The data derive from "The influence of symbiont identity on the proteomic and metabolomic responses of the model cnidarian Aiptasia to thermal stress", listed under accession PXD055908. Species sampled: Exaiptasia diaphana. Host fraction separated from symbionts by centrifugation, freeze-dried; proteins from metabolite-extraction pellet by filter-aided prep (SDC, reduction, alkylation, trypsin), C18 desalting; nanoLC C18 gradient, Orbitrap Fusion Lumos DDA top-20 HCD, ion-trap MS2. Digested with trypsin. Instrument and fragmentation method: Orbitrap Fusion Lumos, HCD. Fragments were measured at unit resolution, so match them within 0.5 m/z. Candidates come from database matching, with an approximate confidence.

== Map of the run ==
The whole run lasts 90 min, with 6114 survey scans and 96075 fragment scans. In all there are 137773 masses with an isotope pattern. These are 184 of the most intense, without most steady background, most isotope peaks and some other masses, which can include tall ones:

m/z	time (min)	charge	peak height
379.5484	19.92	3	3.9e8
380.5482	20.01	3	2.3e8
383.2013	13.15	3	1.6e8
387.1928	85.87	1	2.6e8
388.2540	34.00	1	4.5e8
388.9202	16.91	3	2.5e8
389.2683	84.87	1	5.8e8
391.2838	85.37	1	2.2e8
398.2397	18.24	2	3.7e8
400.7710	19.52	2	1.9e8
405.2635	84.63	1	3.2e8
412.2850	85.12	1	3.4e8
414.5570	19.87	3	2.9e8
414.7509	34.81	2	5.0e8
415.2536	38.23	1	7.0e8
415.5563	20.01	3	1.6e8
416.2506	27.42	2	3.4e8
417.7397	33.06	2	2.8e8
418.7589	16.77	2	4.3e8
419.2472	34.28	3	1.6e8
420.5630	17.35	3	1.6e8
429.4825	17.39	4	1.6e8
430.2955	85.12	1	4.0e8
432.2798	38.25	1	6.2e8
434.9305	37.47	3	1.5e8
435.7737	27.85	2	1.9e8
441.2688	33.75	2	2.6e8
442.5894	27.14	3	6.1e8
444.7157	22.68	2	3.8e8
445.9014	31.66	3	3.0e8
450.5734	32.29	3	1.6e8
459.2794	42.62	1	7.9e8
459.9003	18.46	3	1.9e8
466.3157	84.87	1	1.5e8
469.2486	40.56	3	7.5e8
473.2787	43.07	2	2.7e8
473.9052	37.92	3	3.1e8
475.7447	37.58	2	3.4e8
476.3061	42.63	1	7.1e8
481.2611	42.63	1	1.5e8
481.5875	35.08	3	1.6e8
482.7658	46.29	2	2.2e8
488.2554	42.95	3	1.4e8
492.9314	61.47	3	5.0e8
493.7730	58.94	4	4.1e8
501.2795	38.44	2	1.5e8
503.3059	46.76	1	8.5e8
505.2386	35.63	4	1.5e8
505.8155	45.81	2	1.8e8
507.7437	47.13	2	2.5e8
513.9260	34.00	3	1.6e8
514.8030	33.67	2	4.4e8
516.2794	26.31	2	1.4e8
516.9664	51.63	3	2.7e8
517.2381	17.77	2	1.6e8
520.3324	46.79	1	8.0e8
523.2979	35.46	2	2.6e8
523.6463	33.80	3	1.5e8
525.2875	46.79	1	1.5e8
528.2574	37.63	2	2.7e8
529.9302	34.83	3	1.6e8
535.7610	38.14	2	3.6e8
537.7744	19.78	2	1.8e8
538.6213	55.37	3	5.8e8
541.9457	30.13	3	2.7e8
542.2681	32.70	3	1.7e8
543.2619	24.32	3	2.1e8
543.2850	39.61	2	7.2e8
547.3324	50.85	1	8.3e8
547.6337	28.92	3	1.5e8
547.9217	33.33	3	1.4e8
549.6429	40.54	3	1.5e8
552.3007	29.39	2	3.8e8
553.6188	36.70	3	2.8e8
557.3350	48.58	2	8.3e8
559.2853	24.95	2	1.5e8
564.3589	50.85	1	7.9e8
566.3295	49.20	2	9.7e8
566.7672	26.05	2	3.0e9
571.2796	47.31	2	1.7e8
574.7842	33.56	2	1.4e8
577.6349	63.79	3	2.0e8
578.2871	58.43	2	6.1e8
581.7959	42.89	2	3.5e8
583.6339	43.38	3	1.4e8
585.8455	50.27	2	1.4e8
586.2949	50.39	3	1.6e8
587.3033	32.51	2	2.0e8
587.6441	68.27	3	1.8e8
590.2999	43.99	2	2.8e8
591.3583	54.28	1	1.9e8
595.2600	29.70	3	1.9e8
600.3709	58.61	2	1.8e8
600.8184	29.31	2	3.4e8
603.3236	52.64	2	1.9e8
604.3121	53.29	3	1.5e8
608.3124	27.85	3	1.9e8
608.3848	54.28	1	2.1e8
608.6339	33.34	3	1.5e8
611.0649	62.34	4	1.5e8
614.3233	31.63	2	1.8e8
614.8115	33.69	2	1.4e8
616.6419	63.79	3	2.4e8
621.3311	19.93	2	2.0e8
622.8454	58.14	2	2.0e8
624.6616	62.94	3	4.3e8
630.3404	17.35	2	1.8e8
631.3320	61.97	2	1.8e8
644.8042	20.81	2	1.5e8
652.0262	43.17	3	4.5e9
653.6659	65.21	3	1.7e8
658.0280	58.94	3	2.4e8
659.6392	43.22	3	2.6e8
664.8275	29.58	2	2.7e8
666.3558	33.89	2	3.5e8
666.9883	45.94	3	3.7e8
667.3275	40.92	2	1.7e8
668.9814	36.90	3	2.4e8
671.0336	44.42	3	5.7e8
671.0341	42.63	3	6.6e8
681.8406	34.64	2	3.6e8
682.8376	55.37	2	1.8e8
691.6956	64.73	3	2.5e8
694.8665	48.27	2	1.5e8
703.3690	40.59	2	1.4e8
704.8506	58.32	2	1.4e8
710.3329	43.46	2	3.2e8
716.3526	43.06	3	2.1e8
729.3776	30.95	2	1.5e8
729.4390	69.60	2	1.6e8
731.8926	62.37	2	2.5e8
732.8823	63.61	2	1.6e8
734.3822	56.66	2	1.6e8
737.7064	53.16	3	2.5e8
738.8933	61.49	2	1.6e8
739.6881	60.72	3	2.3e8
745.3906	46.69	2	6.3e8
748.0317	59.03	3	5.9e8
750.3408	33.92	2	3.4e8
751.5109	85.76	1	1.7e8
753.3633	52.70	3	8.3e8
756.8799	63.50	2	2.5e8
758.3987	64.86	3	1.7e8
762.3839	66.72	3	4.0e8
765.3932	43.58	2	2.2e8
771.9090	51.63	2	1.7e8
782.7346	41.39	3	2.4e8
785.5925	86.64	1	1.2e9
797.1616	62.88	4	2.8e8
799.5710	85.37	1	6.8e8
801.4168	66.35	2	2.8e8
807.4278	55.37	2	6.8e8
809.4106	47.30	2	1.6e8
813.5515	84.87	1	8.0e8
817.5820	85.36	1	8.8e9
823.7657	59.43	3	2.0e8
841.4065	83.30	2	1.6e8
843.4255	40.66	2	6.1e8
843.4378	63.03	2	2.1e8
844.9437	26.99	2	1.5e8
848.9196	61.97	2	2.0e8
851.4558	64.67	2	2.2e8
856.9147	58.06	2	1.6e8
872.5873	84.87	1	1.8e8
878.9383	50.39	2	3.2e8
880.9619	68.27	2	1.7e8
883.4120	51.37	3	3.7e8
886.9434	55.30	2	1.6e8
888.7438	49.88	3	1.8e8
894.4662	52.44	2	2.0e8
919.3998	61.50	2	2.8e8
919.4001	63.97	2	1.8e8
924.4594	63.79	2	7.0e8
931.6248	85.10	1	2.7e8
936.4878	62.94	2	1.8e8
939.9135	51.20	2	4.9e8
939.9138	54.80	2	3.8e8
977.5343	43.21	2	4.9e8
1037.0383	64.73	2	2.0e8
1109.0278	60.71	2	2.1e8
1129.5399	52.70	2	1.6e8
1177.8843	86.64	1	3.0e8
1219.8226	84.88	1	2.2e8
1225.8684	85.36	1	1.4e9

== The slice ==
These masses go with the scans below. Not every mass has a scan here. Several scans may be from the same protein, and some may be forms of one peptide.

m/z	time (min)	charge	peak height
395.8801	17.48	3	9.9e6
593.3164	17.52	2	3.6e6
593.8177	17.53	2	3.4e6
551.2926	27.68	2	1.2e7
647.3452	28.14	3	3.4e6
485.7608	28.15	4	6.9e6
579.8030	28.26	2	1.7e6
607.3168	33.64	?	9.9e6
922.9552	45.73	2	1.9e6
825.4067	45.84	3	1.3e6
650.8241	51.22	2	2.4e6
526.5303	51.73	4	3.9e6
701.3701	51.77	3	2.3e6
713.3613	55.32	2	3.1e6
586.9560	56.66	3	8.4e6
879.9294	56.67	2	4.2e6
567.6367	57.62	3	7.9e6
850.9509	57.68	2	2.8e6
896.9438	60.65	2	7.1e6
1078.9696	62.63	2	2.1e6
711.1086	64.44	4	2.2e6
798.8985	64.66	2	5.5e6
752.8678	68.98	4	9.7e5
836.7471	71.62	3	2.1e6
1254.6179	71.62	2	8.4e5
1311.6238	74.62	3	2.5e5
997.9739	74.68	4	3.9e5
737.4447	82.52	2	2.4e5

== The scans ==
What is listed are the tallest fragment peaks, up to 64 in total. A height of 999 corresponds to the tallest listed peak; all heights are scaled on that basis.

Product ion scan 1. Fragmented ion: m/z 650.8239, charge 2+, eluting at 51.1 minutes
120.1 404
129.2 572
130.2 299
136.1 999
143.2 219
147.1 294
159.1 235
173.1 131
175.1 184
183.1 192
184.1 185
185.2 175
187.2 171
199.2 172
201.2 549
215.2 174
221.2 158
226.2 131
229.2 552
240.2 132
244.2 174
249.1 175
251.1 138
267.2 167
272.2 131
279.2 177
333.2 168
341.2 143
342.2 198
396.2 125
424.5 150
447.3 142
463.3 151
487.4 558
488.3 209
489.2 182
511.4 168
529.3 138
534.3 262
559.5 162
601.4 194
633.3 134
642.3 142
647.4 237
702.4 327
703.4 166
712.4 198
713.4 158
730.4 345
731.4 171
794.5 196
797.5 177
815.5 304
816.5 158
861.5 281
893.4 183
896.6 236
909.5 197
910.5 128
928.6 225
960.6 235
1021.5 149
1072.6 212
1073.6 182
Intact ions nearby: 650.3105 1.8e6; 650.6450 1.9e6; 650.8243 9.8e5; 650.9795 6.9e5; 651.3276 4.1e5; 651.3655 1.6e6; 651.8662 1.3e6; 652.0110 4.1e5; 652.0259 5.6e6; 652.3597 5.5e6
Interpretation: EVYDFLASASAK
Conf.: 95%
Close rivals: none found
From: Aconitate hydratase, mitochondrial (A0A913X5C2)
Peak identities: {"120.1": "F immonium", "129.2": "y1-H2O", "136.1": "Y immonium", "147.1": "y1", "201.2": "a2", "229.2": "b2", "463.3": "y5", "534.3": "y6", "647.4": "y7", "794.5": "y8", "909.5": "y9", "910.5": "y9 M+1", "1072.6": "y10", "1073.6": "y10 M+1"}

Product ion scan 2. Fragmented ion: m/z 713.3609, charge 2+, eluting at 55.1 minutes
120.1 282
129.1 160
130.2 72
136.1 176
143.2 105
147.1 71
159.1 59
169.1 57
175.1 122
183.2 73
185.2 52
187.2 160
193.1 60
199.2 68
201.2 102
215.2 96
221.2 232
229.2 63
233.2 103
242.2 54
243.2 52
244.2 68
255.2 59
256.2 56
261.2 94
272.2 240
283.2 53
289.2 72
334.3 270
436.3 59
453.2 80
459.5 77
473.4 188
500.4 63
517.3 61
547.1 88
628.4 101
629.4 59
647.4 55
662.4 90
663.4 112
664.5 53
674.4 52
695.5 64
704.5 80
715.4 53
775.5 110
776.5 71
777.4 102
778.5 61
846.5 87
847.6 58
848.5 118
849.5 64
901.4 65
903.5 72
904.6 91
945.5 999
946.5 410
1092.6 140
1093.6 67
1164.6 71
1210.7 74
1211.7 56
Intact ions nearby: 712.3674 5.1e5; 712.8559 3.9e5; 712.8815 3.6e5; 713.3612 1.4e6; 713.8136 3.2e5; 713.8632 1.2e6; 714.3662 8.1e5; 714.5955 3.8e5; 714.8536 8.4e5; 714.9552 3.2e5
Interpretation: YGLFPANYVEPR
Conf.: 99%
Close rivals: none found
From: Uncharacterized protein (A0A913Y9Z8)
Peak identities: {"120.1": "F immonium", "175.1": "y1", "193.1": "a2", "221.2": "b2", "255.2": "y2-NH3", "272.2": "y2", "334.3": "b3", "453.2": "a4", "473.4": "y8++", "500.4": "y4", "547.1": "y9++", "663.4": "y5", "664.5": "y5 M+1", "704.5": "prec-H2O++", "777.4": "y6", "778.5": "y6 M+1", "848.5": "y7", "849.5": "y7 M+1", "945.5": "y8", "946.5": "y8 M+1", "1092.6": "y9", "1093.6": "y9 M+1"}

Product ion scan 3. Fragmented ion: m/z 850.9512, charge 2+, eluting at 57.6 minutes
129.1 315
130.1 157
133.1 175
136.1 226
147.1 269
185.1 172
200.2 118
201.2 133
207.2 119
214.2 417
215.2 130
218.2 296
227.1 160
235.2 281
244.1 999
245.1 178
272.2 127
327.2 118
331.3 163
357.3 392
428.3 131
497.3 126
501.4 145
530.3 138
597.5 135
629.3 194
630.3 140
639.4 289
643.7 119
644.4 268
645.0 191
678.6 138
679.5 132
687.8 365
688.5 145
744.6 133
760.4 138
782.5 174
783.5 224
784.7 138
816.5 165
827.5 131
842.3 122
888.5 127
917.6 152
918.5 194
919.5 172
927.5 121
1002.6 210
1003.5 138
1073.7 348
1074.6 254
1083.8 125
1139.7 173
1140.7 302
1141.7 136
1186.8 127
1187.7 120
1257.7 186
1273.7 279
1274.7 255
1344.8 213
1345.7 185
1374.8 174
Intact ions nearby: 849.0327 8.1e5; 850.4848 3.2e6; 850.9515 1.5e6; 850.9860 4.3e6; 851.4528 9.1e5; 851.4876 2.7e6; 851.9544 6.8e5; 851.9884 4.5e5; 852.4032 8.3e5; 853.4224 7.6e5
Interpretation: DQIASLANQYSHILK
Conf.: 99%
Close rivals: none found
From: Aconitate hydratase, mitochondrial (A0A913X5C2)
Peak identities: {"129.1": "y1-H2O", "136.1": "Y immonium", "147.1": "y1", "227.1": "b2-NH3", "244.1": "b2", "357.3": "b3", "428.3": "b4", "497.3": "b5-H2O", "597.5": "y5", "760.4": "y6", "888.5": "y7", "1002.6": "y8", "1003.5": "y8 M+1", "1073.7": "y9", "1074.6": "y9 M+1", "1186.8": "y10", "1187.7": "y10 M+1", "1273.7": "y11", "1274.7": "y11 M+1", "1344.8": "y12", "1345.7": "y12 M+1"}

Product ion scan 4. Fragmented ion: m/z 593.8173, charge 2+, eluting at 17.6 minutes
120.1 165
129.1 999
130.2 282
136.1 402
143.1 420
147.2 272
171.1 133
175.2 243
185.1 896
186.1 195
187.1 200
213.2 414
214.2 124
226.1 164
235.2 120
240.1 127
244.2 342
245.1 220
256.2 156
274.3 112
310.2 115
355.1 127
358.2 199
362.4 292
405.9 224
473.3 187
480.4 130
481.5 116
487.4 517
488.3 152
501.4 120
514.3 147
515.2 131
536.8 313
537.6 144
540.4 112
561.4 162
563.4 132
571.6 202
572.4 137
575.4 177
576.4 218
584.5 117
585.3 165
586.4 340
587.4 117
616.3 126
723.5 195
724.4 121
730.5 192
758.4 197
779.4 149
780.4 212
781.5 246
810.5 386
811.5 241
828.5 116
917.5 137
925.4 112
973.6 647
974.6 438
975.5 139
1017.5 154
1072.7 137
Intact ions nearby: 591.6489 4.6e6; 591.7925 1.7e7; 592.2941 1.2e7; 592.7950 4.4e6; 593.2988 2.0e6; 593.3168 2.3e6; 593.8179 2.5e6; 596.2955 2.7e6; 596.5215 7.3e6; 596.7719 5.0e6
Interpretation: IVYSHLDNPK with an M+1 precursor
Conf.: 99%
Close rivals: none found
From: Aconitate hydratase, mitochondrial (A0A913X5C2)
Peak identities: {"129.1": "y1-H2O", "136.1": "Y immonium", "147.2": "y1", "185.1": "a2", "213.2": "b2", "226.1": "y2-H2O", "244.2": "y2", "358.2": "y3 or b3-H2O", "362.4": "y6++", "405.9": "y7++ or b7-H2O++", "473.3": "y4", "487.4": "y8++", "536.8": "y9++", "584.5": "prec-H2O++", "586.4": "y5", "587.4": "y5 M+1", "723.5": "y6", "810.5": "y7", "811.5": "y7 M+1", "828.5": "b7", "925.4": "b8-NH3", "973.6": "y8", "974.6": "y8 M+1", "1072.7": "y9"}

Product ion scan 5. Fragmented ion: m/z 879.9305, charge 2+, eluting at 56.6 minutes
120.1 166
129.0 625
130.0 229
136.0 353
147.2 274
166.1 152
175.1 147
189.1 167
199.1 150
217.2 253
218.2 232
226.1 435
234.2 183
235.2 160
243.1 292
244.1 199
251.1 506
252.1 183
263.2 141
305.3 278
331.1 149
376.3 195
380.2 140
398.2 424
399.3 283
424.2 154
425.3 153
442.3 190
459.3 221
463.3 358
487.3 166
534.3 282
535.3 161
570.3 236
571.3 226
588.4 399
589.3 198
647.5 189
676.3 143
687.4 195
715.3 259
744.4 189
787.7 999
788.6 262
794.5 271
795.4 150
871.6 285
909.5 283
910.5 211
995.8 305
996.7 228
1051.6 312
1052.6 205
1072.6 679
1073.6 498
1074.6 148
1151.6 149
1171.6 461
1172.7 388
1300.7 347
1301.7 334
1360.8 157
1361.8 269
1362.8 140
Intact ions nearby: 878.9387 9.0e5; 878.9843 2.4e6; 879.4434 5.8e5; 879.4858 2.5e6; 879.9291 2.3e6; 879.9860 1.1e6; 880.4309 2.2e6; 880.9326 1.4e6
Relative to scan 1, the neutral mass is about 458.21 Da heavier. The peaks in common include that scan's y1, y5, y6, y7, y8, y9 and y10. Moved by the same mass: that scan's b2 to 687.4 (b6 here).
Interpretation: DTNKEVYDFLASASAK
Conf.: 99%
Close rivals: none found
From: Aconitate hydratase, mitochondrial (A0A913X5C2)
Peak identities: {"120.1": "F immonium", "136.0": "Y immonium", "147.2": "y1", "189.1": "a2", "199.1": "b2-H2O", "217.2": "b2", "218.2": "y2", "305.3": "y3", "331.1": "b3", "376.3": "y4", "442.3": "b4-NH3", "459.3": "b4", "463.3": "y5", "534.3": "y6", "570.3": "b5-H2O", "588.4": "b5", "589.3": "b5 M+1", "647.5": "y7", "687.4": "b6", "794.5": "y8", "795.4": "y8 M+1", "909.5": "y9", "910.5": "y9 M+1", "1072.6": "y10", "1073.6": "y10 M+1", "1171.6": "y11", "1172.7": "y11 M+1", "1300.7": "y12", "1301.7": "y12 M+1"}

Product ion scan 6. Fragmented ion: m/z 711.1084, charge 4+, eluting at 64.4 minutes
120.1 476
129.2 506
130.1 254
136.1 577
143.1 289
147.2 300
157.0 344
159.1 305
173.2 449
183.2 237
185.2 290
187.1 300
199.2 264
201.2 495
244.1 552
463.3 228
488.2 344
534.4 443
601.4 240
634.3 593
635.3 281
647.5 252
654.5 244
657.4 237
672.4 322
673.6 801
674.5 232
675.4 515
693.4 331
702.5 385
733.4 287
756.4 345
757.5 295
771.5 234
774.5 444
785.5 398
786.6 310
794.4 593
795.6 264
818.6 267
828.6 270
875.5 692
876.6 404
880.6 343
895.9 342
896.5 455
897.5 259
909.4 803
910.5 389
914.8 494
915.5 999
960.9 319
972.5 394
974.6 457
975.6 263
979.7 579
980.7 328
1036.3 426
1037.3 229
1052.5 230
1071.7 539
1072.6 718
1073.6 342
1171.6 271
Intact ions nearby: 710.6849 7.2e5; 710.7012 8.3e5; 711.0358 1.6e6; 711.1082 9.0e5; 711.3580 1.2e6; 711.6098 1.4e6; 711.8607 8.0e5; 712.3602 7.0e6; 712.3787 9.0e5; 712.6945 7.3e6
Against scan 5, the neutral mass is about 1082.56 Da heavier. The peaks in common include that scan's y1, y5, y6, y7, y8, y9, y10 and y11.
Interpretation: VGGEEDLAIAKDTNKEVYDFLASASAK
Conf.: 99%
Close rivals: none found
From: Aconitate hydratase, mitochondrial (A0A913X5C2)
Peak identities: {"120.1": "F immonium", "129.2": "a2 or y1-H2O", "136.1": "Y immonium", "147.2": "y1", "157.0": "b2", "463.3": "y5", "534.4": "y6", "647.5": "y7", "771.5": "b8 or b15++", "794.4": "y8", "795.6": "y8 M+1", "895.9": "y25+++", "909.4": "y9", "910.5": "y9 M+1", "979.7": "y18++", "1036.3": "y19++", "1071.7": "y20++", "1072.6": "y10", "1073.6": "y10 M+1", "1171.6": "y11"}

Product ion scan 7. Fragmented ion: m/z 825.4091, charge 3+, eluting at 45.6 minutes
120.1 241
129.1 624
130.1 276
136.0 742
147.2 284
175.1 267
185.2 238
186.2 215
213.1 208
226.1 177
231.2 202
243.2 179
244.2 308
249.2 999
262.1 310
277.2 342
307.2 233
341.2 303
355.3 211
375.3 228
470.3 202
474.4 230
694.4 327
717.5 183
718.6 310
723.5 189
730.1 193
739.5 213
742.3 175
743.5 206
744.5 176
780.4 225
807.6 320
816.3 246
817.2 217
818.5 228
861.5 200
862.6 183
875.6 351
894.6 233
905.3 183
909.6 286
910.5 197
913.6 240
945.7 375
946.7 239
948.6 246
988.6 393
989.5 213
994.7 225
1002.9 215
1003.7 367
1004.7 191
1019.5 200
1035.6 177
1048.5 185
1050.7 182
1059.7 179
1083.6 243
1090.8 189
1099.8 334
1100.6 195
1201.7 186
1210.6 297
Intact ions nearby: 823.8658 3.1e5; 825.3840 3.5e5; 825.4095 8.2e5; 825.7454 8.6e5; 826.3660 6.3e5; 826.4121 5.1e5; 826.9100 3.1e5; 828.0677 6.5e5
Interpretation: YIEENPDKHFNVLGTNEVLDK
Conf.: 99%
Close rivals: none found
From: Uncharacterized protein (A0A913WR30)
Peak identities: {"120.1": "F immonium", "129.1": "y1-H2O", "136.0": "Y immonium", "147.2": "y1", "244.2": "y2-H2O", "249.2": "a2", "262.1": "y2", "277.2": "b2", "375.3": "y3", "474.4": "y4", "694.4": "b11++", "717.5": "y6", "743.5": "y13++", "807.6": "y14++", "818.5": "y7", "861.5": "b7", "875.6": "y8", "913.6": "y16++", "988.6": "y9", "1050.7": "b18++", "1099.8": "y19++", "1201.7": "y11"}

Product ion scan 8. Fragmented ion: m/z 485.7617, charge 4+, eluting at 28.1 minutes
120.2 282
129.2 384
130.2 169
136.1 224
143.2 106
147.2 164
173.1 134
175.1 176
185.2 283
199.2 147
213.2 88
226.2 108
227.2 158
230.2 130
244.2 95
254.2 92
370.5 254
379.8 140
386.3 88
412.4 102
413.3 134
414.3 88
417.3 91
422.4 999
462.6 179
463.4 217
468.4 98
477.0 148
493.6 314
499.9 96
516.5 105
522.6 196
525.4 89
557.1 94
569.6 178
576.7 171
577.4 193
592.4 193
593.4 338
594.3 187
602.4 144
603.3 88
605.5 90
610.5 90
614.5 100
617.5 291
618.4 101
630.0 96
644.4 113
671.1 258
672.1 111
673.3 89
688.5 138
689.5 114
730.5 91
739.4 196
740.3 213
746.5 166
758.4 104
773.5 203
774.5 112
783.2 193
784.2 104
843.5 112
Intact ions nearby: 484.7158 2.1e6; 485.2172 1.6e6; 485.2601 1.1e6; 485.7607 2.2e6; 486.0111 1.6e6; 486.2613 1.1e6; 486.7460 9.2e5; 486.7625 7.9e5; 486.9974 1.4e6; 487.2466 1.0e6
Interpretation: IVYSHLDNPKEQEIVR
Conf.: 99%
Close rivals: none found
From: Aconitate hydratase, mitochondrial (A0A913X5C2)
Peak identities: {"136.1": "Y immonium", "175.1": "y1", "185.2": "a2", "213.2": "b2", "463.4": "b4", "493.6": "y12+++", "499.9": "y8++", "516.5": "y4", "557.1": "y9++", "614.5": "y10++", "644.4": "y5", "671.1": "y11++", "739.4": "y12++", "773.5": "y6", "774.5": "y6 M+1", "783.2": "y13++"}

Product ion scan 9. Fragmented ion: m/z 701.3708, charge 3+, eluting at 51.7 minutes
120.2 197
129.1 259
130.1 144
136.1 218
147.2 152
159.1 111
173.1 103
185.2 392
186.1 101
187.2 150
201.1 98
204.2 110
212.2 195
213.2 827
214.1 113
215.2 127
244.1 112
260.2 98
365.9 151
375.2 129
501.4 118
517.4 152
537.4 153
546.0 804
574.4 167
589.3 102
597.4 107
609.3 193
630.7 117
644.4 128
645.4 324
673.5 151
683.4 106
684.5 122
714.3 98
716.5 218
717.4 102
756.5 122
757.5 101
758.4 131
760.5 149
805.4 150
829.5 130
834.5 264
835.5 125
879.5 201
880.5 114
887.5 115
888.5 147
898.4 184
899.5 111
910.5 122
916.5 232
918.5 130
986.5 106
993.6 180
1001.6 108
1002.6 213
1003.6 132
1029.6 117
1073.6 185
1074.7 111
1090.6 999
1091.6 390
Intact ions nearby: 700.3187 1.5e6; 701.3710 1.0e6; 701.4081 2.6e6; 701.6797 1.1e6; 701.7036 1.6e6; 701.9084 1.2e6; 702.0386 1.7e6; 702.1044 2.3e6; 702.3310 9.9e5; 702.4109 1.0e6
Compared with scan 3, the neutral mass is about 401.20 Da heavier. Recurring here: that scan's y1, y5, y6, y7, y8 and y9. Moved by the same mass: that scan's b2 to 645.4 (b6 here), b3 to 758.4 (b7 here), b4 to 829.5 (b8 here).
Interpretation: STGRDQIASLANQYSHILK
Conf.: 99%
Close rivals: none found
From: Aconitate hydratase, mitochondrial (A0A913X5C2)
Peak identities: {"129.1": "y1-H2O", "136.1": "Y immonium", "147.2": "y1", "187.2": "y3++", "260.2": "y2", "517.4": "b5", "537.4": "y9++", "597.4": "y5", "645.4": "b6", "758.4": "b7", "760.5": "y6", "829.5": "b8", "888.5": "y7", "916.5": "b9", "1002.6": "y8", "1003.6": "y8 M+1", "1029.6": "b10", "1073.6": "y9", "1074.7": "y9 M+1"}

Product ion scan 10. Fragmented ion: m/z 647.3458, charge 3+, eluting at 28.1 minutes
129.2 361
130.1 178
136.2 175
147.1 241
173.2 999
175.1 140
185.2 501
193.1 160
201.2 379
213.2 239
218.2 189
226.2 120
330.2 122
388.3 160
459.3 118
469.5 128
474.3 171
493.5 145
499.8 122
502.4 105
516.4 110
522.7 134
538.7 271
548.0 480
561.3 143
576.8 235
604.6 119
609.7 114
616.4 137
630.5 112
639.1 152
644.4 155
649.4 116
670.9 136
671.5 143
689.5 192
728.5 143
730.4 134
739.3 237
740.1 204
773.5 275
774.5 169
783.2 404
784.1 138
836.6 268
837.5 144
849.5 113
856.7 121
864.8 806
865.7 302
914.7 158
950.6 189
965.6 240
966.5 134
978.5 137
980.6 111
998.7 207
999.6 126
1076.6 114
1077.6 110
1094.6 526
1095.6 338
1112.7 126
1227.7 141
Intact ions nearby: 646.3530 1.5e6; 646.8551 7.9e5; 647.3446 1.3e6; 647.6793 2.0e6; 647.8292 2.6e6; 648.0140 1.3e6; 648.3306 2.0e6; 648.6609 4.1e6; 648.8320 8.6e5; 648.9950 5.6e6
The same neutral mass as scan 8, in a different charge state and at about the same time. The peaks in common include that scan's y4, y5, y6, y8++, y11++, y12++, y12+++ and y13++.
Interpretation: IVYSHLDNPKEQEIVR
Conf.: 99%
Close rivals: none found
From: Aconitate hydratase, mitochondrial (A0A913X5C2)
Peak identities: {"136.2": "Y immonium", "175.1": "y1", "185.2": "a2", "213.2": "b2", "493.5": "y12+++", "499.8": "y8++", "516.4": "y4", "522.7": "y13+++", "548.0": "y9-H2O++", "576.8": "y14+++", "644.4": "y5", "670.9": "y11++", "739.3": "y12++", "773.5": "y6", "774.5": "y6 M+1", "783.2": "y13++", "864.8": "y14++", "998.7": "y8", "999.6": "y8 M+1", "1112.7": "y9", "1227.7": "y10"}

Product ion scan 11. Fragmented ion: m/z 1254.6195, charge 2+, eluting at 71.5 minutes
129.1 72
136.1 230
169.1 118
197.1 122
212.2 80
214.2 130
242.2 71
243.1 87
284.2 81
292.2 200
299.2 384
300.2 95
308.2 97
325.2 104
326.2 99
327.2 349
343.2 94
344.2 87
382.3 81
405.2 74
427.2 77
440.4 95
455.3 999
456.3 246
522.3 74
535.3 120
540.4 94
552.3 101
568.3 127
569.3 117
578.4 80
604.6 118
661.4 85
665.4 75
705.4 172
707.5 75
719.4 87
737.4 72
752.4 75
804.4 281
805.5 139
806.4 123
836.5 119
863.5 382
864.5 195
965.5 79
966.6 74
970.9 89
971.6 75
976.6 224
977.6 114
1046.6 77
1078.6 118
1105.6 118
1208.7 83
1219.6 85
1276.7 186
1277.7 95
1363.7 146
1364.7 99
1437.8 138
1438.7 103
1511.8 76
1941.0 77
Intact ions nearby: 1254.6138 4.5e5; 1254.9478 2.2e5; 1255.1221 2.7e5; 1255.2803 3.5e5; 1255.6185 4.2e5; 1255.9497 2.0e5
Interpretation: YYQIPVSFFSGNEIGTGLADTTK
Conf.: 99%
Close rivals: none found
From: Uncharacterized protein (A0A913XJ08)
Peak identities: {"129.1": "y1-H2O", "299.2": "a2", "327.2": "b2", "427.2": "a3", "455.3": "b3", "456.3": "b3 M+1", "535.3": "y5", "540.4": "a4", "568.3": "b4", "665.4": "b5", "705.4": "y7", "806.4": "y8", "863.5": "y9", "864.5": "y9 M+1", "970.9": "y19++", "976.6": "y10", "977.6": "y10 M+1", "1105.6": "y11", "1219.6": "y12", "1276.7": "y13", "1277.7": "y13 M+1", "1363.7": "y14", "1364.7": "y14 M+1", "1941.0": "y19"}

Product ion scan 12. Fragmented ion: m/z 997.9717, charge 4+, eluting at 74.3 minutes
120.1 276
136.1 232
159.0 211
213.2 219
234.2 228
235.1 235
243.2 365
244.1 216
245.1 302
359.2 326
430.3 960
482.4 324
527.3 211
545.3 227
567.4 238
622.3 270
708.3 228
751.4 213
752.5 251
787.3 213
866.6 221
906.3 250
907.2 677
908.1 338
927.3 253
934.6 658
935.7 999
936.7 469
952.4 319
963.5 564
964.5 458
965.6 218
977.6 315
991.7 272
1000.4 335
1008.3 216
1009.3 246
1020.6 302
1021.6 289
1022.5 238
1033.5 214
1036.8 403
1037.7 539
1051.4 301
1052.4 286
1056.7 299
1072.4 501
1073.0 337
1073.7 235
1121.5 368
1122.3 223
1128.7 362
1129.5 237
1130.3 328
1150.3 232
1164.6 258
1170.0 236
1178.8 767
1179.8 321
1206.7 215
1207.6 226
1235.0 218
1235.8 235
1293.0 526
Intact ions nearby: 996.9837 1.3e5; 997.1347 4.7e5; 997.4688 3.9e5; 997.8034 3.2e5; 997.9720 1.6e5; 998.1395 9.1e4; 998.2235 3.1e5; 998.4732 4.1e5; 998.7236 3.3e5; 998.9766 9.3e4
Interpretation: ADDGADYDEVIEINLDELEPH(+57.02)VNGPFTPDLAHPVSK
Conf.: 50%
Close rivals: ADDGADYDEVIEINLDELE(+57.02)PHVNGPFTPDLAHPVSK (10%)
Same sequence; the site is what is uncertain.
From: Aconitate hydratase, mitochondrial (A0A913X5C2), if the peptide is right
Peak identities (first sequence): {"120.1": "F immonium", "136.1": "Y immonium", "159.0": "a2", "234.2": "y2", "359.2": "b4", "430.3": "y4", "482.4": "y9++", "527.3": "b6-H2O", "545.3": "b6", "567.4": "y5", "708.3": "b7", "751.4": "y7", "866.6": "y8", "935.7": "y17++", "952.4": "b9", "963.5": "y9", "1000.4": "y18++", "1033.5": "b10-H2O", "1051.4": "b10", "1056.7": "y19++", "1121.5": "y20++", "1164.6": "b11", "1178.8": "y21++", "1235.0": "y22++"}

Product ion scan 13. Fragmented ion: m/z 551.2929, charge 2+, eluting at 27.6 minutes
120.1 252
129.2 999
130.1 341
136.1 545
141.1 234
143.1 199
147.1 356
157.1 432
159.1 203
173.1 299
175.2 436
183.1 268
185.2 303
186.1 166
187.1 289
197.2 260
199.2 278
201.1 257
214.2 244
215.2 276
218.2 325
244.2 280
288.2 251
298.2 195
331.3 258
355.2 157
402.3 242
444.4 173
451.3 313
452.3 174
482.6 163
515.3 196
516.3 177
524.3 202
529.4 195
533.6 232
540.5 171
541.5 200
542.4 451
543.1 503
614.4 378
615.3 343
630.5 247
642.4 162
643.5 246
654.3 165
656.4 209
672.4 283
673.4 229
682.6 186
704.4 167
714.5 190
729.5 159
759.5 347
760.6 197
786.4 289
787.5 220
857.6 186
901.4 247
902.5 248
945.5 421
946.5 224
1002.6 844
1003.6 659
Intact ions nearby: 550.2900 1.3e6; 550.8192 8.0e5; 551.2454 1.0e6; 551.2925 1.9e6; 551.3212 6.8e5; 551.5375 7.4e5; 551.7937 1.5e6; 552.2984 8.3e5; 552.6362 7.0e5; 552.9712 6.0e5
Interpretation: VGGEEDLAIAK
Conf.: 99%
Close rivals: none found
From: Aconitate hydratase, mitochondrial (A0A913X5C2)
Peak identities: {"129.2": "a2", "147.1": "y1", "157.1": "b2", "201.1": "y2-NH3", "214.2": "b3", "218.2": "y2", "331.3": "y3", "402.3": "y4", "515.3": "y5", "542.4": "prec-H2O++", "630.5": "y6", "672.4": "a7", "759.5": "y7", "760.6": "y7 M+1", "945.5": "y9", "946.5": "y9 M+1", "1002.6": "y10", "1003.6": "y10 M+1"}

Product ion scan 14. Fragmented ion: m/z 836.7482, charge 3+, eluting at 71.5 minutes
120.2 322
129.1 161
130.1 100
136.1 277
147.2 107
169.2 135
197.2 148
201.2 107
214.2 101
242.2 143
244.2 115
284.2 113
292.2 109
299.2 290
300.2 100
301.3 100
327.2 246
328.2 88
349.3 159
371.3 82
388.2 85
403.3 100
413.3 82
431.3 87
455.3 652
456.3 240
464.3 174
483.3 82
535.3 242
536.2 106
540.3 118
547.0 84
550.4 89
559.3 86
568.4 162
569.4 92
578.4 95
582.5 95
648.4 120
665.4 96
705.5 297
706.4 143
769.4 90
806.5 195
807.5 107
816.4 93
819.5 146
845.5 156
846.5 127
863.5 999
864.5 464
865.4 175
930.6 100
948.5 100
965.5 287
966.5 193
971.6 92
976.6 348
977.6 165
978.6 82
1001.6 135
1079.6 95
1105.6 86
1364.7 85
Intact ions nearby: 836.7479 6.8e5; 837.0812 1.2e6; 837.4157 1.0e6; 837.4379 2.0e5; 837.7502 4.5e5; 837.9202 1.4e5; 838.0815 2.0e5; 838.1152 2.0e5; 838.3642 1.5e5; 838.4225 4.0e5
Same neutral mass as scan 11, at another charge and at about the same time. Shared peaks include scan 11's b4, b5, y5, y7, y8, y9, y10 and y11.
Interpretation: YYQIPVSFFSGNEIGTGLADTTK
Conf.: 99%
Close rivals: none found
From: Uncharacterized protein (A0A913XJ08)
Peak identities: {"120.2": "F immonium", "136.1": "Y immonium", "147.2": "y1", "299.2": "a2", "327.2": "b2", "349.3": "y3", "455.3": "b3", "456.3": "b3 M+1", "464.3": "y4", "535.3": "y5", "536.2": "y5 M+1", "540.3": "a4", "550.4": "b4-H2O", "568.4": "b4", "648.4": "y6", "665.4": "b5", "705.5": "y7", "706.4": "y7 M+1", "806.5": "y8", "807.5": "y8 M+1", "845.5": "y9-H2O", "863.5": "y9", "864.5": "y9 M+1", "976.6": "y10", "977.6": "y10 M+1", "1105.6": "y11"}

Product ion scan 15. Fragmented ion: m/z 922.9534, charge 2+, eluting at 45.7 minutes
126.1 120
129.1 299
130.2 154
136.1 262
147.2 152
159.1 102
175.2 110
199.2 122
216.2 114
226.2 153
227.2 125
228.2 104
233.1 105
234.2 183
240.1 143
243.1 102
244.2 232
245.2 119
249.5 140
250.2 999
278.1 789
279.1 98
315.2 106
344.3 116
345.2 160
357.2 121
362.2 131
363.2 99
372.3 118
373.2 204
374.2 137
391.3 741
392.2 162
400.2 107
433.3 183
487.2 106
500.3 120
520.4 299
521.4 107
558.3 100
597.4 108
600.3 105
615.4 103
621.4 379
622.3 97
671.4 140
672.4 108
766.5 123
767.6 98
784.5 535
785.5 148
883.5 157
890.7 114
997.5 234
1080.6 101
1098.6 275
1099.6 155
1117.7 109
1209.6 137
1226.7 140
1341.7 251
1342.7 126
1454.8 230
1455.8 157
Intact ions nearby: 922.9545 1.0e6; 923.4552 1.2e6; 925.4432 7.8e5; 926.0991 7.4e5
Interpretation: NYILDQTNVYTSAQSK
Conf.: 99%
Close rivals: none found
From: Uncharacterized protein (A0A913WR30)
Peak identities: {"129.1": "y1-H2O", "136.1": "Y immonium", "147.2": "y1", "216.2": "y2-H2O", "234.2": "y2", "250.2": "a2", "278.1": "b2", "344.3": "y3-H2O", "345.2": "y3-NH3", "362.2": "y3", "373.2": "b3-H2O", "391.3": "b3", "392.2": "b3 M+1", "433.3": "y4", "487.2": "b4-NH3", "520.4": "y5", "521.4": "y5 M+1", "621.4": "y6", "622.3": "y6 M+1", "671.4": "y12++", "766.5": "y7-H2O", "784.5": "y7", "785.5": "y7 M+1", "883.5": "y8", "997.5": "y9", "1080.6": "y10-H2O", "1098.6": "y10", "1099.6": "y10 M+1", "1209.6": "y11-NH3", "1226.7": "y11", "1341.7": "y12", "1342.7": "y12 M+1", "1454.8": "y13", "1455.8": "y13 M+1"}

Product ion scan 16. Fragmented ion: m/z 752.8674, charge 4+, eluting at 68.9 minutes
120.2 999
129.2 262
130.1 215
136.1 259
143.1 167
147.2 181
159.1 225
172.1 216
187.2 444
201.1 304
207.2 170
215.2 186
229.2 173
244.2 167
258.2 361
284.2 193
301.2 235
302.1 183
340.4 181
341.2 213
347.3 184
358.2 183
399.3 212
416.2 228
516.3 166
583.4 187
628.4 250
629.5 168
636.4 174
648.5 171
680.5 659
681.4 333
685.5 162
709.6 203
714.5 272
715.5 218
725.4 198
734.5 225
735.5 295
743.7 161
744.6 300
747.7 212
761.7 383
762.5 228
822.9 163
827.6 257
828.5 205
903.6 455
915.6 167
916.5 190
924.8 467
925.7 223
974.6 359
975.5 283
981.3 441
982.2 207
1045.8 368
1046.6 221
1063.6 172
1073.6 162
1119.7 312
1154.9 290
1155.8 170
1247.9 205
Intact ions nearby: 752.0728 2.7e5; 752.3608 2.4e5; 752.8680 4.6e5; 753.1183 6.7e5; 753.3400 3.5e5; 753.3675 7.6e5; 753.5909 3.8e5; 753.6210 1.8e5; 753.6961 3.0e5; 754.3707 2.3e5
Interpretation: NGEDVGEAFELSEDVKDTVFFPHVSIK
Conf.: 99%
Close rivals: none found
From: Uncharacterized protein (A0A913WR30)
Peak identities: {"120.2": "F immonium", "129.2": "y1-H2O", "147.2": "y1", "172.1": "b2", "258.2": "b5++", "284.2": "b3-NH3", "301.2": "b3", "347.3": "y3", "416.2": "b4", "583.4": "y5", "680.5": "y6", "681.4": "y6 M+1", "709.6": "y12++", "827.6": "y7", "903.6": "y24+++", "915.6": "y16-H2O++", "924.8": "y16++", "974.6": "y8", "975.5": "y8 M+1", "981.3": "y17++", "1045.8": "y18++", "1073.6": "y9", "1154.9": "y20++", "1247.9": "y22++"}

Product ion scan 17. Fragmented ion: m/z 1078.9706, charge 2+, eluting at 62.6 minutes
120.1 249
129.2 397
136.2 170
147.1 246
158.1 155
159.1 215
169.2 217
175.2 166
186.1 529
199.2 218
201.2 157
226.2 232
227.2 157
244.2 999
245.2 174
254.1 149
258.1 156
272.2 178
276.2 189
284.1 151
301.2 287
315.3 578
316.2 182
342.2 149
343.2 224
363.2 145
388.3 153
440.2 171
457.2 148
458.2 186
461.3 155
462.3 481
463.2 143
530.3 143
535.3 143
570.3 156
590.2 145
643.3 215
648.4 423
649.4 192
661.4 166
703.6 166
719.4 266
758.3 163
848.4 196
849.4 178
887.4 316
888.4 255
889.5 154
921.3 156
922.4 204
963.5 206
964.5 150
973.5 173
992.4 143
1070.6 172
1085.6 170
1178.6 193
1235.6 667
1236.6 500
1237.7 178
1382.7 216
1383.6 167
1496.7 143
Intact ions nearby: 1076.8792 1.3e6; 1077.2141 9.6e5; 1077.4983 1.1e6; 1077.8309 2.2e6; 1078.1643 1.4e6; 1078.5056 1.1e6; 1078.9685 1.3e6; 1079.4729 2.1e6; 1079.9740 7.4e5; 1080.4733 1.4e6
Interpretation: NADC(+57.02)SLNFGSQDEAWFAPK
Conf.: 99%
Close rivals: none found
From: Uncharacterized protein (A0A913WR30)
Peak identities: {"120.1": "F immonium", "129.2": "y1-H2O", "147.1": "y1", "158.1": "a2", "159.1": "W immonium", "169.2": "b2-NH3", "186.1": "b2", "226.2": "y2-H2O", "244.2": "y2", "284.1": "b3-NH3", "301.2": "b3", "315.3": "y3", "461.3": "b4", "462.3": "y4", "463.2": "y4 M+1", "530.3": "b5-H2O", "643.3": "b6-H2O", "648.4": "y5", "649.4": "y5 M+1", "661.4": "b6", "719.4": "y6", "758.3": "b7-NH3", "848.4": "y7", "922.4": "b8", "963.5": "y8", "964.5": "y8 M+1", "1178.6": "y10", "1235.6": "y11", "1236.6": "y11 M+1", "1382.7": "y12", "1383.6": "y12 M+1", "1496.7": "y13"}

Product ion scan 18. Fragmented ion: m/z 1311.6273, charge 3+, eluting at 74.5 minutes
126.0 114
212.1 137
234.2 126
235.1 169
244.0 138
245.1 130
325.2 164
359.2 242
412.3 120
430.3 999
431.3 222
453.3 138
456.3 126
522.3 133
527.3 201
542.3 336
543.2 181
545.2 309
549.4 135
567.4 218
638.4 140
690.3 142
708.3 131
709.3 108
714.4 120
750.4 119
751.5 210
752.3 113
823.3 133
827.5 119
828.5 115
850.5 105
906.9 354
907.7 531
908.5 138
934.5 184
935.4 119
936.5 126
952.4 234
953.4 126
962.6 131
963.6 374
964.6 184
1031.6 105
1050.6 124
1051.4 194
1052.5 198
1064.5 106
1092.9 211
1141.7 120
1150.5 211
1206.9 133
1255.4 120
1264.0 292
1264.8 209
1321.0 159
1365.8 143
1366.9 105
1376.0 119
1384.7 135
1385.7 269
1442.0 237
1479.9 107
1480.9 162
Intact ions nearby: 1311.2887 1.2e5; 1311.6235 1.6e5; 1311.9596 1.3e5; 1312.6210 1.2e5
Interpretation: ADDGADYDEVIEINLDELEPHVN(+0.98)GPFTPDLAHPVSK
Conf.: 55%
Close rivals: ADDGADYDEVIEINLDELEPHVNGPFTPDLAHPVSK with an M+1 precursor (35%)
Deamidation and a 13C precursor both add about 1 Da.
From: Aconitate hydratase, mitochondrial (A0A913X5C2)
Peak identities (first sequence): {"234.2": "y2", "359.2": "b4", "430.3": "y4 or b5", "527.3": "b6-H2O", "545.2": "b6", "549.4": "y5-H2O", "567.4": "y5", "638.4": "y6", "690.3": "b7-H2O", "708.3": "b7", "751.5": "y7", "752.3": "y7 M+1", "823.3": "b8", "907.7": "y17++", "952.4": "b9", "953.4": "b9 M+1", "963.6": "y9", "964.6": "y9 M+1", "1051.4": "b10", "1064.5": "y10", "1141.7": "y21-H2O++", "1150.5": "y21++", "1321.0": "y24++", "1365.8": "y13", "1366.9": "y13 M+1", "1385.7": "y25++", "1442.0": "y26++", "1480.9": "y14"}

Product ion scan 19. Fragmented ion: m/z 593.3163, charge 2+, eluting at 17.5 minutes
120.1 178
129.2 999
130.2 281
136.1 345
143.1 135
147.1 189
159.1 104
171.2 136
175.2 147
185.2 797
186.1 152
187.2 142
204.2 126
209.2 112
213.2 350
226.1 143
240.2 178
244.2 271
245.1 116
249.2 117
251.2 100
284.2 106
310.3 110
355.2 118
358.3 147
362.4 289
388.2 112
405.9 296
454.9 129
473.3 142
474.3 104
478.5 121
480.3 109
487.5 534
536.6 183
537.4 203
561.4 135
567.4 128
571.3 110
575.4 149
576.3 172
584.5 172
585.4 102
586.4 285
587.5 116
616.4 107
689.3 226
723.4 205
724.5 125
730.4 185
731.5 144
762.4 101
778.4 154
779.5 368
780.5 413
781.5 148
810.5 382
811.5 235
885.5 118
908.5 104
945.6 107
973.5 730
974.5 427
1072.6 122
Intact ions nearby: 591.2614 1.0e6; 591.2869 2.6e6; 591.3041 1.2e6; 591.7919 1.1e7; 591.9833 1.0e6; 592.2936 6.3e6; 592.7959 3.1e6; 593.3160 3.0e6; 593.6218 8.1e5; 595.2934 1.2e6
Relative to scan 10, the neutral mass is about 754.40 Da lighter. Recurring here: that scan's b2. Moved by the same mass, divided by the ion's charge: scan 10's y8 to 244.2 (y2 here), y10 to 473.3 (y4 here), y12++ to 362.4 (y6++ here), y14++ to 487.5 (y8++ here).
Interpretation: IVYSHLDNPK
Conf.: 99%
Close rivals: none found
From: Aconitate hydratase, mitochondrial (A0A913X5C2)
Peak identities: {"129.2": "y1-H2O", "136.1": "Y immonium", "147.1": "y1", "185.2": "a2", "213.2": "b2", "226.1": "y2-H2O", "244.2": "y2", "358.3": "y3 or b3-H2O", "362.4": "y6++", "405.9": "y7++ or b7-H2O++", "473.3": "y4", "487.5": "y8++", "584.5": "prec-H2O++", "586.4": "y5", "587.5": "y5 M+1", "723.4": "y6", "724.5": "y6 M+1", "810.5": "y7", "811.5": "y7 M+1", "973.5": "y8", "974.5": "y8 M+1", "1072.6": "y9"}

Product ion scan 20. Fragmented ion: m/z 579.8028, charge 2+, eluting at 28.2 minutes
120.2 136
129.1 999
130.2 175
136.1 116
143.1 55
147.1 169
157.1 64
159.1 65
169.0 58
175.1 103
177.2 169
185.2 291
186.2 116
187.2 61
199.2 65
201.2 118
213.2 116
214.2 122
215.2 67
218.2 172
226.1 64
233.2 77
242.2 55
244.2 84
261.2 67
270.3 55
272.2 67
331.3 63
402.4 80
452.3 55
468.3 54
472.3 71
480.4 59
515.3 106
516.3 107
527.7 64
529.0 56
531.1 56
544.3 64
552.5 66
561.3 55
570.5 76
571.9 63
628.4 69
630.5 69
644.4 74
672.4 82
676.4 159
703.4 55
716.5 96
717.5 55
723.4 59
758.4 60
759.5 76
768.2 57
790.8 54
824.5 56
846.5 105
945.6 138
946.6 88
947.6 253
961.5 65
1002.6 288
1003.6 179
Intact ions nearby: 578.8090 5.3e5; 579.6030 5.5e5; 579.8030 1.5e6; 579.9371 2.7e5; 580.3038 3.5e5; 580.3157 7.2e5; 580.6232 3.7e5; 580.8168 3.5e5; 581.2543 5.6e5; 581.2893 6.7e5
Against scan 13, this peptide measures about 57.02 Da heavier. The peaks in common include scan 13's y2, y3, y4, y5, y6, y7, y9 and y10. Shifted by that mass: that scan's b2 to 214.2.
Interpretation: (+57.02)-VGGEEDLAIAK
Conf.: 70%
Close rivals: none found
From: Aconitate hydratase, mitochondrial (A0A913X5C2), if the peptide is right
Peak identities: {"129.1": "a1", "147.1": "y1", "157.1": "b1", "201.2": "y2-NH3", "214.2": "b2", "218.2": "y2", "331.3": "y3", "402.4": "y4", "515.3": "y5", "630.5": "y6", "644.4": "b6", "759.5": "y7", "945.6": "y9", "946.6": "y9 M+1", "1002.6": "y10", "1003.6": "y10 M+1"}

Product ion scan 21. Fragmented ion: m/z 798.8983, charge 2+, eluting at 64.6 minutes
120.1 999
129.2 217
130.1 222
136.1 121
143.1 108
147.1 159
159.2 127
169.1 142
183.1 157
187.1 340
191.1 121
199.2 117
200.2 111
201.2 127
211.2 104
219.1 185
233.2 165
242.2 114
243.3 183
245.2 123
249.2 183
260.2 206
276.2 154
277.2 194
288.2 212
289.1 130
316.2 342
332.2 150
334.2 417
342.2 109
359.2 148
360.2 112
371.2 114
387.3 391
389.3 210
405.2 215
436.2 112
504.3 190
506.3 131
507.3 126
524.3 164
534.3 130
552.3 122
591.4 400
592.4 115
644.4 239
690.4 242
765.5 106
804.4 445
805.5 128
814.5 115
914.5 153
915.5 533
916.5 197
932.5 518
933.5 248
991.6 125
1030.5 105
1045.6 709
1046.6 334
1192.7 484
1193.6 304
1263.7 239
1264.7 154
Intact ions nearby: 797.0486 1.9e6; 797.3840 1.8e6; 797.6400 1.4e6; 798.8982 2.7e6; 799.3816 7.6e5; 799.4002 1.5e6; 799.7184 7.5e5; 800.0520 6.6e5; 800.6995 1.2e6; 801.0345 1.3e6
Interpretation: EGFAFIQNVSDELK
Conf.: 99%
Close rivals: none found
From: Uncharacterized protein (A0A913WR30)
Peak identities: {"120.1": "F immonium", "129.2": "y1-H2O", "130.1": "y1-NH3", "147.1": "y1", "159.2": "a2", "169.1": "b2-H2O", "187.1": "b2", "242.2": "y2-H2O", "243.3": "y2-NH3", "260.2": "y2", "316.2": "b3-H2O", "334.2": "b3", "387.3": "b4-H2O", "389.3": "y3", "405.2": "b4", "504.3": "y4", "524.3": "a5", "534.3": "b5-H2O", "552.3": "b5", "591.4": "y5", "592.4": "y5 M+1", "690.4": "y6", "765.5": "a7", "804.4": "y7", "805.5": "y7 M+1", "914.5": "y8-H2O", "915.5": "y8-NH3", "916.5": "y8-NH3 M+1", "932.5": "y8", "933.5": "y8 M+1", "1045.6": "y9", "1046.6": "y9 M+1", "1192.7": "y10", "1193.6": "y10 M+1", "1263.7": "y11", "1264.7": "y11 M+1"}

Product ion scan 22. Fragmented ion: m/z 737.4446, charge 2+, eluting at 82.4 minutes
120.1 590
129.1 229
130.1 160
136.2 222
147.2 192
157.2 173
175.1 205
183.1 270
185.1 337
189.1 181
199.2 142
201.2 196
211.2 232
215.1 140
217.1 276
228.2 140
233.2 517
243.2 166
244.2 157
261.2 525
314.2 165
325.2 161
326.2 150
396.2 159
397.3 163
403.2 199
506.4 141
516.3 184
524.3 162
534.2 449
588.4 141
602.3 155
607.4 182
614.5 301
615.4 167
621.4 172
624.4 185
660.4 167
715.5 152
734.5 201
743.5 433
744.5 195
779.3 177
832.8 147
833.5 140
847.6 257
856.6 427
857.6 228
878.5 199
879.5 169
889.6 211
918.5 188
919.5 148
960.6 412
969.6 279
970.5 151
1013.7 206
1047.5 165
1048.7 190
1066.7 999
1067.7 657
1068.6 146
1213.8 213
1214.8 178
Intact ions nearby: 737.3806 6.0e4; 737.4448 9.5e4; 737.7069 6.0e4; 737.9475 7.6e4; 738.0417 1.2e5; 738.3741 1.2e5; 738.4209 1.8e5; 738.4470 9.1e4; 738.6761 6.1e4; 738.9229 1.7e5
Interpretation: IFFPLIEGVGLLR
Conf.: 99%
Close rivals: none found
From: Uncharacterized protein (A0A913XJ08)
Peak identities: {"120.1": "F immonium", "157.2": "y1-H2O", "175.1": "y1", "233.2": "a2", "243.2": "b2-H2O", "261.2": "b2", "534.2": "y10++", "607.4": "y11++", "614.5": "y6", "743.5": "y7", "744.5": "y7 M+1", "856.6": "y8", "857.6": "y8 M+1", "889.6": "a8", "969.6": "y9", "970.5": "y9 M+1", "1066.7": "y10", "1067.7": "y10 M+1", "1213.8": "y11", "1214.8": "y11 M+1"}

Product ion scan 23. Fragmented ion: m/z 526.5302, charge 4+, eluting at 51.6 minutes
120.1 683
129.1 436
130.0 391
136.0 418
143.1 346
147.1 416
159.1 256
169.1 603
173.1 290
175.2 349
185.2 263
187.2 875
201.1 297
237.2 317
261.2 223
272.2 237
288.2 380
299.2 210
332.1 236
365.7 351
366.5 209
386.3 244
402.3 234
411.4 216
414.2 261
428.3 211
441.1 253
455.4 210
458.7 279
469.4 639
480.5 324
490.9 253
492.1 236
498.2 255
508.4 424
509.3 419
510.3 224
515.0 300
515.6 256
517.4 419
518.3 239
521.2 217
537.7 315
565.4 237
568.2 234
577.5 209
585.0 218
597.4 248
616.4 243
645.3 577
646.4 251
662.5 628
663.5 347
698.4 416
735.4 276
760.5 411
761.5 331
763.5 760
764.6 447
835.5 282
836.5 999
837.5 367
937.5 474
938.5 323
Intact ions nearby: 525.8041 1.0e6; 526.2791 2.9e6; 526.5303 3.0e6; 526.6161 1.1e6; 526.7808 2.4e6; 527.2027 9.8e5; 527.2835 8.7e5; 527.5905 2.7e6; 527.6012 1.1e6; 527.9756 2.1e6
Interpretation: STGRDQIASLANQYSHILK with an M+1 precursor
Conf.: 99%
Close rivals: none found
From: Aconitate hydratase, mitochondrial (A0A913X5C2)
Peak identities: {"129.1": "y1-H2O", "136.0": "Y immonium", "147.1": "y1", "299.2": "y5++", "402.3": "b4", "458.7": "b9++", "515.6": "b10++", "517.4": "b5", "537.7": "y9++", "577.5": "b16+++", "585.0": "y10-H2O++", "597.4": "y5", "645.3": "b6", "646.4": "b6 M+1", "760.5": "y6"}

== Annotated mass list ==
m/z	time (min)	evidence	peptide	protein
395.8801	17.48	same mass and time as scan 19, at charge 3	IVYSHLDNPK	Aconitate hydratase, mitochondrial (A0A913X5C2)
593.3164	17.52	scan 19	IVYSHLDNPK	Aconitate hydratase, mitochondrial (A0A913X5C2)
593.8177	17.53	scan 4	IVYSHLDNPK with an M+1 precursor	Aconitate hydratase, mitochondrial (A0A913X5C2)
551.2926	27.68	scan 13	VGGEEDLAIAK	Aconitate hydratase, mitochondrial (A0A913X5C2)
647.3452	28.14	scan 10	IVYSHLDNPKEQEIVR	Aconitate hydratase, mitochondrial (A0A913X5C2)
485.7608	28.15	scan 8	IVYSHLDNPKEQEIVR	Aconitate hydratase, mitochondrial (A0A913X5C2)
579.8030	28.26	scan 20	(+57.02)-VGGEEDLAIAK (uncertain)	Aconitate hydratase, mitochondrial (A0A913X5C2), if the peptide is right
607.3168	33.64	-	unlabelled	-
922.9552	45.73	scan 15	NYILDQTNVYTSAQSK	Uncharacterized protein (A0A913WR30)
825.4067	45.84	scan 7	YIEENPDKHFNVLGTNEVLDK	Uncharacterized protein (A0A913WR30)
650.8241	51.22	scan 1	EVYDFLASASAK	Aconitate hydratase, mitochondrial (A0A913X5C2)
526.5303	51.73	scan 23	STGRDQIASLANQYSHILK with an M+1 precursor	Aconitate hydratase, mitochondrial (A0A913X5C2)
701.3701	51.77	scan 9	STGRDQIASLANQYSHILK	Aconitate hydratase, mitochondrial (A0A913X5C2)
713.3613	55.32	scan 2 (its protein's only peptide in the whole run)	YGLFPANYVEPR	Uncharacterized protein (A0A913Y9Z8) (rests on one peptide)
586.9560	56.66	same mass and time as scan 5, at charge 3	DTNKEVYDFLASASAK	Aconitate hydratase, mitochondrial (A0A913X5C2)
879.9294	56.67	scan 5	DTNKEVYDFLASASAK	Aconitate hydratase, mitochondrial (A0A913X5C2)
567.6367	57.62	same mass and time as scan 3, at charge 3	DQIASLANQYSHILK	Aconitate hydratase, mitochondrial (A0A913X5C2)
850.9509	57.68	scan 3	DQIASLANQYSHILK	Aconitate hydratase, mitochondrial (A0A913X5C2)
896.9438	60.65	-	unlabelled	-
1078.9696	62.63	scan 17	NADC(+57.02)SLNFGSQDEAWFAPK	Uncharacterized protein (A0A913WR30)
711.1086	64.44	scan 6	VGGEEDLAIAKDTNKEVYDFLASASAK	Aconitate hydratase, mitochondrial (A0A913X5C2)
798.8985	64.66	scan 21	EGFAFIQNVSDELK	Uncharacterized protein (A0A913WR30)
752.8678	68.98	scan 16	NGEDVGEAFELSEDVKDTVFFPHVSIK	Uncharacterized protein (A0A913WR30)
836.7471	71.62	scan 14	YYQIPVSFFSGNEIGTGLADTTK	Uncharacterized protein (A0A913XJ08)
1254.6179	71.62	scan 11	YYQIPVSFFSGNEIGTGLADTTK	Uncharacterized protein (A0A913XJ08)
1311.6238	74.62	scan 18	ADDGADYDEVIEINLDELEPHVN(+0.98)GPFTPDLAHPVSK (uncertain)	Aconitate hydratase, mitochondrial (A0A913X5C2)
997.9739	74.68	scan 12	ADDGADYDEVIEINLDELEPH(+57.02)VNGPFTPDLAHPVSK (uncertain)	Aconitate hydratase, mitochondrial (A0A913X5C2), if the peptide is right
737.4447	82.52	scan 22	IFFPLIEGVGLLR	Uncharacterized protein (A0A913XJ08)

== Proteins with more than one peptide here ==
- Scans 1, 3, 4, 5, 6, 8, 9, 10, 13, 18, 19 and 23: 9 peptides of Aconitate hydratase, mitochondrial (A0A913X5C2). These scans cover residues 69-84, 134-160 and 309-363 of its 778 residues. Scans 12 and 20 may belong here too.
- Scans 7, 15, 16, 17 and 21: 5 peptides of Uncharacterized protein (A0A913WR30). These scans cover residues 353-412, 445-465 and 504-519 of its 799 residues.
- Scans 11, 14 and 22: 2 peptides of Uncharacterized protein (A0A913XJ08). These scans cover residues 501-523 and 545-557 of its 704 residues.